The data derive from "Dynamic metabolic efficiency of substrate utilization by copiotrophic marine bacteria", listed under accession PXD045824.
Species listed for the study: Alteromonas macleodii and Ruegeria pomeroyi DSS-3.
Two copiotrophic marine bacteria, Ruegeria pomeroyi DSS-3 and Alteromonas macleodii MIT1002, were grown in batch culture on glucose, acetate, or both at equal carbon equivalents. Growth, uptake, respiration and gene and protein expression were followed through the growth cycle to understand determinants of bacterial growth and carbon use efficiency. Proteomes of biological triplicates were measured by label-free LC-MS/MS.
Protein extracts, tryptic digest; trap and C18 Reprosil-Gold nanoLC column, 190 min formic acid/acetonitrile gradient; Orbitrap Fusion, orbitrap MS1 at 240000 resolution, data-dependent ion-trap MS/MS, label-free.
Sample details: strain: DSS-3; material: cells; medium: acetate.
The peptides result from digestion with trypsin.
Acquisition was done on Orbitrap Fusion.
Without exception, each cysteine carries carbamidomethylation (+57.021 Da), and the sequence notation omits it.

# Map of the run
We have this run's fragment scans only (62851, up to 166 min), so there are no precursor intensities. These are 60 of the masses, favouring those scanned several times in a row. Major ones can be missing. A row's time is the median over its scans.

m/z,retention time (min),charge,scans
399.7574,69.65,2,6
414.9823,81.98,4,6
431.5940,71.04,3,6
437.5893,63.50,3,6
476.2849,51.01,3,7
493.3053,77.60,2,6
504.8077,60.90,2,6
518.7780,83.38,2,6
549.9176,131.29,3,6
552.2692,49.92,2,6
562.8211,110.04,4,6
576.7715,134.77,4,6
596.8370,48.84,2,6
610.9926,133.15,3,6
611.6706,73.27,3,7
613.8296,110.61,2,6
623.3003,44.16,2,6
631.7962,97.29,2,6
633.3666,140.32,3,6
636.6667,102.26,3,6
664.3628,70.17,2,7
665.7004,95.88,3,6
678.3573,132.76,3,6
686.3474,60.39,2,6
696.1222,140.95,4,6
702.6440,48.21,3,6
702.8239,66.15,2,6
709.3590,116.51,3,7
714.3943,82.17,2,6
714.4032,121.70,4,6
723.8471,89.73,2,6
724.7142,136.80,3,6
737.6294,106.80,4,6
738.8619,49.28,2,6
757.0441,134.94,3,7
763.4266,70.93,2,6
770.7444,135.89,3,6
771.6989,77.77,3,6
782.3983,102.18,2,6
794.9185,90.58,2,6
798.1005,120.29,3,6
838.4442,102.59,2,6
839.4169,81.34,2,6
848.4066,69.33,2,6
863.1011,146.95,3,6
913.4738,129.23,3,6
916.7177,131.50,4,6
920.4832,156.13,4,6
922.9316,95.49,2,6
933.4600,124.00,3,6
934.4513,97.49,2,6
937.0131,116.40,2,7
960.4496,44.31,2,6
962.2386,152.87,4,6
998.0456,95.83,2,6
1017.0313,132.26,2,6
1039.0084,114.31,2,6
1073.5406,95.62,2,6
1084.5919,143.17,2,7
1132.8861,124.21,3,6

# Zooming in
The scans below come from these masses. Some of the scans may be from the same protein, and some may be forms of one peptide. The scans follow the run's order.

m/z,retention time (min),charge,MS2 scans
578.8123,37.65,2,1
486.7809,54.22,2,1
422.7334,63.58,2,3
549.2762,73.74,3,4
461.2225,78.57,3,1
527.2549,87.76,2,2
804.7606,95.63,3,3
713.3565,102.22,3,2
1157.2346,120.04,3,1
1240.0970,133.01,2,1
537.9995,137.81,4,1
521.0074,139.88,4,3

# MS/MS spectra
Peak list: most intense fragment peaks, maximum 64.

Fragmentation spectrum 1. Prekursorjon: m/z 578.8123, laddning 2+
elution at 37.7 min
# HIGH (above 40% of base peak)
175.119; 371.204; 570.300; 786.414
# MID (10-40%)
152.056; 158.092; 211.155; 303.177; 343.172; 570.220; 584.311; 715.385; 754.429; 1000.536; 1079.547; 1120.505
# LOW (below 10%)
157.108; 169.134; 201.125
Call: RVDAAAGLNNR [99%]
From: Uncharacterized protein (SPO2297, Q5LR35)
Marked peaks:
175.12 → y1
715.39 → y7
786.41 → y8
1000.54 → y10
371.20 → b3
584.31 → b6
754.43 → b8
157.11 → y1-H2O
158.09 → y1-NH3
570.30 → parent-NH3(2+)

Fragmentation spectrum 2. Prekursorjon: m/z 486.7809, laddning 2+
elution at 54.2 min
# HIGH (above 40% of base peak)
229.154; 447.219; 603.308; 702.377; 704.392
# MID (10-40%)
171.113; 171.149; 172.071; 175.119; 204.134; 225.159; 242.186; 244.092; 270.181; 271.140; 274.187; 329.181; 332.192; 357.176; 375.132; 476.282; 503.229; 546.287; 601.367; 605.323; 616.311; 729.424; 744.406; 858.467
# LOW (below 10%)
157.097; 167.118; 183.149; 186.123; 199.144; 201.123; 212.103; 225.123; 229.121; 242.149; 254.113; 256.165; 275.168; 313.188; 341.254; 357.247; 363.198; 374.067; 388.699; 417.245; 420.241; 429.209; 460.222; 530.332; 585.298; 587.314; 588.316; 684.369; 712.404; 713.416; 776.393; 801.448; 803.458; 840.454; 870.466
Call: KMAGDIKPL [90%]
From: Cold shock family protein (SPO1275, Q5LTY5)
Marked peaks:
229.15 → y2
357.25 → y3
713.42 → y7
503.23 → b5
616.31 → b6
744.41 → b7
588.32 → a6
Further peaks fit a co-eluting peptide: NGVVELTSR (2+, m/z 487.77): b2 172.07, y1 175.12, b3 271.14, y3 363.20, y4 476.28, y5 605.32, y6 704.39, y7 803.46

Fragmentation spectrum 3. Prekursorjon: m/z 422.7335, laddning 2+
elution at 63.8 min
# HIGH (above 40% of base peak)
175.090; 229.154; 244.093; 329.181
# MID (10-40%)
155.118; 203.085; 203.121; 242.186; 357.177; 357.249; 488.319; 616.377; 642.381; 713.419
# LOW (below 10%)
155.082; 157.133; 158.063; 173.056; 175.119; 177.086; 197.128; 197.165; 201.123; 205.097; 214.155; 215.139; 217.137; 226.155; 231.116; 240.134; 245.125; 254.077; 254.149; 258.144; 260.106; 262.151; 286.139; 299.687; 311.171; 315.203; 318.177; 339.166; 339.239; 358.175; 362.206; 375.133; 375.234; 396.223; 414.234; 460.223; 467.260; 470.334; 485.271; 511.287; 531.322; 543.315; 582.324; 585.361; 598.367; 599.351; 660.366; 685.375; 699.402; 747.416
Against scan 2, the neutral mass is about 128.09 Da lighter. Shared peaks include scan 2's y2, y3 and y7. Shifted by that mass: scan 2's b5 to 375.13 (b4 here).
Call: MAGDIKPL [99%]
From: Cold shock family protein (SPO1275, Q5LTY5)
Marked peaks:
229.15 → y2
357.25 → y3
470.33 → y4
585.36 → y5
642.38 → y6
713.42 → y7
203.09 → b2
260.11 → b3
375.13 → b4
339.24 → y3-H2O
175.09 → a2
173.06 → internal GD
226.16 → internal KP
242.19 → internal IK
244.09 → internal AGD
286.14 → internal GDI
357.18 → internal AGDI
414.23 → internal GDIK

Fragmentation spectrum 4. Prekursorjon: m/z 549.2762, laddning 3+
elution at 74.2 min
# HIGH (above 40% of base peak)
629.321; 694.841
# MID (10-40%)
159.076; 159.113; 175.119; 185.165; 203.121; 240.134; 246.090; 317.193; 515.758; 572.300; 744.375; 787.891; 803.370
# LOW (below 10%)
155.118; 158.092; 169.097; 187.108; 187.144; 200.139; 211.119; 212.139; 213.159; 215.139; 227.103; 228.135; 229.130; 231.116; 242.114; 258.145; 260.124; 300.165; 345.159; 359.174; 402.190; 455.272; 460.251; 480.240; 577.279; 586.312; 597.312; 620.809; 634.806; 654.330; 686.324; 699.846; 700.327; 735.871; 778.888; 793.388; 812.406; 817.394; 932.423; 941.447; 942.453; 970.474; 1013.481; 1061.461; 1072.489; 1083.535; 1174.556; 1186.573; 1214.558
Call: IVSATLEDYGHAVDR [99%]
From: Uncharacterized protein (SPO2297, Q5LR35)
Marked peaks:
175.12 → y1
460.25 → y4
597.31 → y5
654.33 → y6
817.39 → y7
932.42 → y8
1061.46 → y9
1174.56 → y10
213.16 → b2
1186.57 → b11
158.09 → y1-NH3
185.17 → a2
242.11 → internal SAT-H2O
260.12 → internal SAT
Further peaks fit a co-eluting peptide: ASVMNIARPEMEAAR (3+, m/z 549.28): b2 159.08, b3 258.15, y3 317.19, y5 577.28, y7 803.37

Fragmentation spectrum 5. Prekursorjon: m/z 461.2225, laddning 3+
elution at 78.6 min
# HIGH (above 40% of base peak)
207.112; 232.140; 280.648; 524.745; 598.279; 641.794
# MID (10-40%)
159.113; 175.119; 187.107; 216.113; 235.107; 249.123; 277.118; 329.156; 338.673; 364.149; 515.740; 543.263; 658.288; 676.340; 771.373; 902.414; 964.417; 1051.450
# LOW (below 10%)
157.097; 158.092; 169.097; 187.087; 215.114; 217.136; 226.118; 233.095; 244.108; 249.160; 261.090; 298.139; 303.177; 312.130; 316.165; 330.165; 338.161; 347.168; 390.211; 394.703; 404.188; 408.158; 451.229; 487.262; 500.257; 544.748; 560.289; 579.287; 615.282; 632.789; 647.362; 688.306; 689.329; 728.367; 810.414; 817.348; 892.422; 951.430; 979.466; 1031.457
Call: VSFEMLDGRDGR [99%]
From: Cold shock family protein (SPO1275, Q5LTY5)
Marked peaks:
175.12 → y1
232.14 → y2
347.17 → y3
560.29 → y5
280.65 → y5(2+)
338.16 → y6(2+)
394.70 → y7(2+)
524.75 → y9(2+)
598.28 → y10(2+)
641.79 → y11(2+)
187.11 → b2
158.09 → y1-NH3
215.11 → y2-NH3
329.16 → y3-H2O
543.26 → y5-NH3
658.29 → y6-NH3
771.37 → y7-NH3
902.41 → y8-NH3
1031.46 → y9-NH3
515.74 → y9-H2O(2+)
632.79 → y11-H2O(2+)
169.10 → b2-H2O
316.17 → b3-H2O
689.33 → b6-H2O
159.11 → a2
207.11 → internal SF-CO
233.10 → internal EM-CO
235.11 → internal SF
249.12 → internal FE-CO
261.09 → internal EM
277.12 → internal FE
364.15 → internal SFE
408.16 → internal FEM

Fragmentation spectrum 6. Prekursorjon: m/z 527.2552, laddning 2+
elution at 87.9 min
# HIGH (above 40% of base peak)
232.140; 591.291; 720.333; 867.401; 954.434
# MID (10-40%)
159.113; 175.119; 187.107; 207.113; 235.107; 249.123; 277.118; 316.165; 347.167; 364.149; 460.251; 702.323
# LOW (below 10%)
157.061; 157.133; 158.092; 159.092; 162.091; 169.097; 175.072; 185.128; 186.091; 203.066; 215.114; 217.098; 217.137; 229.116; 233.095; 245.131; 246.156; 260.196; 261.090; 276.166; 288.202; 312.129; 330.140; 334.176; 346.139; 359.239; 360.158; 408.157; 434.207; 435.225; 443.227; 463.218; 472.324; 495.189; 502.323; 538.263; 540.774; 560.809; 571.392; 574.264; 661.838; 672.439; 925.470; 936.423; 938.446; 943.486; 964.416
Compared with scan 5, this peptide measures about 328.15 Da lighter. The peaks in common include that scan's b2, y1, y2 and y3. Moved by the same mass, divided by the ion's charge: scan 5's y10(2+) to 434.21 (y7(2+) here).
Call: VSFEMLDGR [99%]
From: Cold shock family protein (SPO1275, Q5LTY5)
Marked peaks:
175.12 → y1
232.14 → y2
347.17 → y3
460.25 → y4
591.29 → y5
720.33 → y6
867.40 → y7
434.21 → y7(2+)
954.43 → y8
187.11 → b2
334.18 → b3
463.22 → b4
158.09 → y1-NH3
215.11 → y2-NH3
330.14 → y3-NH3
443.23 → y4-NH3
574.26 → y5-NH3
702.32 → y6-H2O
936.42 → y8-H2O
169.10 → b2-H2O
316.17 → b3-H2O
159.11 → a2
435.23 → a4
207.11 → internal SF-CO
217.10 → internal SF-H2O
217.14 → internal ML-CO
229.12 → internal LD
233.10 → internal EM-CO
235.11 → internal SF
245.13 → internal ML
249.12 → internal FE-CO
261.09 → internal EM
277.12 → internal FE
346.14 → internal SFE-H2O
360.16 → internal MLD
364.15 → internal SFE
408.16 → internal FEM
495.19 → internal SFEM

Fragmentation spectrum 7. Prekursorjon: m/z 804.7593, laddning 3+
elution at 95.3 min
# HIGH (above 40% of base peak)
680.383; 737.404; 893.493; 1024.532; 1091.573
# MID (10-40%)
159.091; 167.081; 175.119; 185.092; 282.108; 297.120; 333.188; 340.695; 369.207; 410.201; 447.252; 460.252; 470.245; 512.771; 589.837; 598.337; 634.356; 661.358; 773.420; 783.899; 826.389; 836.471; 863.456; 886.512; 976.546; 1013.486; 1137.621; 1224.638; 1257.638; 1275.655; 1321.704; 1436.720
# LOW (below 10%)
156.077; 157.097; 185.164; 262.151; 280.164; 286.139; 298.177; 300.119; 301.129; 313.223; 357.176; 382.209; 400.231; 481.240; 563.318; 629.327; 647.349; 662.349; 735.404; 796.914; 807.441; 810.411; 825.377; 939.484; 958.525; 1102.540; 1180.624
Call: unassigned

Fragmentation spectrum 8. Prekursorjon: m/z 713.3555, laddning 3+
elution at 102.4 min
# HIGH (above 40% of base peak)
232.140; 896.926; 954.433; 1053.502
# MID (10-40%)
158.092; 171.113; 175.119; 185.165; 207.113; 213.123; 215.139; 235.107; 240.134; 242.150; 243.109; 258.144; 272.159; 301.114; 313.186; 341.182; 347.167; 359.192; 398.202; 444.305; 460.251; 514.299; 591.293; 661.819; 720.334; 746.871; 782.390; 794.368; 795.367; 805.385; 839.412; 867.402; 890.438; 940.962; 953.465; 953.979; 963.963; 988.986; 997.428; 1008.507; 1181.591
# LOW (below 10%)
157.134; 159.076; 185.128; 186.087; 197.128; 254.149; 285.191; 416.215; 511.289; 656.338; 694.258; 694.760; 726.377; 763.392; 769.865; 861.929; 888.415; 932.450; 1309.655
Relative to scan 6, this peptide measures about 1084.55 Da heavier. Recurring here: scan 6's y1, y2, y3, y4, y5, y6, y7 and y8.
Call: SGLTGLADNQKVSFEMLDGR [99%]
From: Cold shock family protein (SPO1275, Q5LTY5)
Marked peaks:
175.12 → y1
232.14 → y2
347.17 → y3
460.25 → y4
591.29 → y5
720.33 → y6
867.40 → y7
954.43 → y8
1053.50 → y9
1181.59 → y10
1309.66 → y11
769.87 → y13(2+)
805.39 → y14(2+)
861.93 → y15(2+)
890.44 → y16(2+)
940.96 → y17(2+)
258.14 → b3
359.19 → b4
416.22 → b5
158.09 → y1-NH3
932.45 → y17-NH3(2+)
988.99 → y18-NH3(2+)
240.13 → b3-H2O
341.18 → b4-H2O
398.20 → b5-H2O
511.29 → b6-H2O
157.13 → internal LA-CO
159.08 → internal TG
171.11 → internal GL
185.13 → internal LA
197.13 → internal LT-H2O
207.11 → internal SF-CO
215.14 → internal LT
235.11 → internal SF
242.15 → internal GLA
243.11 → internal NQ
254.15 → internal GLT-H2O
272.16 → internal GLT
301.11 → internal ADN

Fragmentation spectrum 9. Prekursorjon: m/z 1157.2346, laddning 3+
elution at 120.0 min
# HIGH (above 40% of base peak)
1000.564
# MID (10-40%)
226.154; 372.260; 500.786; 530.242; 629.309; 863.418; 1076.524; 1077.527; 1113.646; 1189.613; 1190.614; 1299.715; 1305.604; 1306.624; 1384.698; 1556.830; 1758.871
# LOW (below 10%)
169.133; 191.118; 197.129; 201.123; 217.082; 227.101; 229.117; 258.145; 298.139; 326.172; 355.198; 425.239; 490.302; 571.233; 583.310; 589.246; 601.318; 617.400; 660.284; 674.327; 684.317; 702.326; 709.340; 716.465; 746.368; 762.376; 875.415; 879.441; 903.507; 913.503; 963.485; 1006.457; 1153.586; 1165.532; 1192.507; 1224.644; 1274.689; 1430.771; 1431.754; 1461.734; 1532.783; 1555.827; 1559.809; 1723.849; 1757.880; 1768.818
Call: unidentified

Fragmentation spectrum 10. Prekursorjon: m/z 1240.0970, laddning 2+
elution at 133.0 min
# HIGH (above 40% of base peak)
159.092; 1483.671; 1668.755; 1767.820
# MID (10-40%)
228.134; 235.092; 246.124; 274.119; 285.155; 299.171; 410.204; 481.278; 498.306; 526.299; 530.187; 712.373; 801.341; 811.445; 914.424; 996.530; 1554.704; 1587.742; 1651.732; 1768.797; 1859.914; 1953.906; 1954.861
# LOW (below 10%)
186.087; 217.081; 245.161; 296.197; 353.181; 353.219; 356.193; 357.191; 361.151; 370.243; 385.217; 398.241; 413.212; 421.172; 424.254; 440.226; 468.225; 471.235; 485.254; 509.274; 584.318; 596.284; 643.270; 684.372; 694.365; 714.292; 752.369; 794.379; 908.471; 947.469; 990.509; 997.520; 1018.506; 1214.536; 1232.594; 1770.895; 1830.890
Call: unassigned

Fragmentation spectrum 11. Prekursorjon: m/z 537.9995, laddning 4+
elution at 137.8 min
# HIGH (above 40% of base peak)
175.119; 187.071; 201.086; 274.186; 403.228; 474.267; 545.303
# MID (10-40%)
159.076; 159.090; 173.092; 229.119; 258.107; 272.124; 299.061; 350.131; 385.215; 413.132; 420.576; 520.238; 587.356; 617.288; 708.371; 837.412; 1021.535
Call: no confident match

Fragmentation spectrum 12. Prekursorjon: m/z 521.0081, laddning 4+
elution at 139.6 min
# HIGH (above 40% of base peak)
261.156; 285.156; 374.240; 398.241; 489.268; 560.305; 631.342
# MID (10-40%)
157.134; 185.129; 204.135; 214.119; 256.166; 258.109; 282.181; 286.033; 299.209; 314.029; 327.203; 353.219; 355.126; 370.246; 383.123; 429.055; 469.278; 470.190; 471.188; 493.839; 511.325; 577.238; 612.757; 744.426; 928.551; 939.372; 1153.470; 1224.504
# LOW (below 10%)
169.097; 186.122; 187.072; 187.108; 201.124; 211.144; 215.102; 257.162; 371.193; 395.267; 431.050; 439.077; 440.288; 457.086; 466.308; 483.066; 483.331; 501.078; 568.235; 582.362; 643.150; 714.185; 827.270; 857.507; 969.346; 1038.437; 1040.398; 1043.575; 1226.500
Call: no peptide assigned

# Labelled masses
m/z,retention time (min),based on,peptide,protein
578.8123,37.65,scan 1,RVDAAAGLNNR,Uncharacterized protein (Q5LR35)
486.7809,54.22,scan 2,KMAGDIKPL,Cold shock family protein (Q5LTY5)
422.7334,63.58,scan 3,MAGDIKPL,Cold shock family protein (Q5LTY5)
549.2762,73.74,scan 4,IVSATLEDYGHAVDR,Uncharacterized protein (Q5LR35)
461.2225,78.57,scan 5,VSFEMLDGRDGR,Cold shock family protein (Q5LTY5)
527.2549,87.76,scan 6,VSFEMLDGR,Cold shock family protein (Q5LTY5)
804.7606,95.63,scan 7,unlabelled,-
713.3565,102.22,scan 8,SGLTGLADNQKVSFEMLDGR,Cold shock family protein (Q5LTY5)
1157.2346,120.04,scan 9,unlabelled,-
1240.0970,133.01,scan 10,unlabelled,-
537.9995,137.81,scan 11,unlabelled,-
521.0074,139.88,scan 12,unlabelled,-

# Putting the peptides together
- Scans 1 and 4: 2 peptides of Uncharacterized protein (SPO2297, Q5LR35). These scans cover residues 32-46 and 80-90 of its 308 residues.
- Scans 2, 3, 5, 6 and 8: 5 peptides of Cold shock family protein (SPO1275, Q5LTY5). These scans cover residues 37-68 of its 68 residues.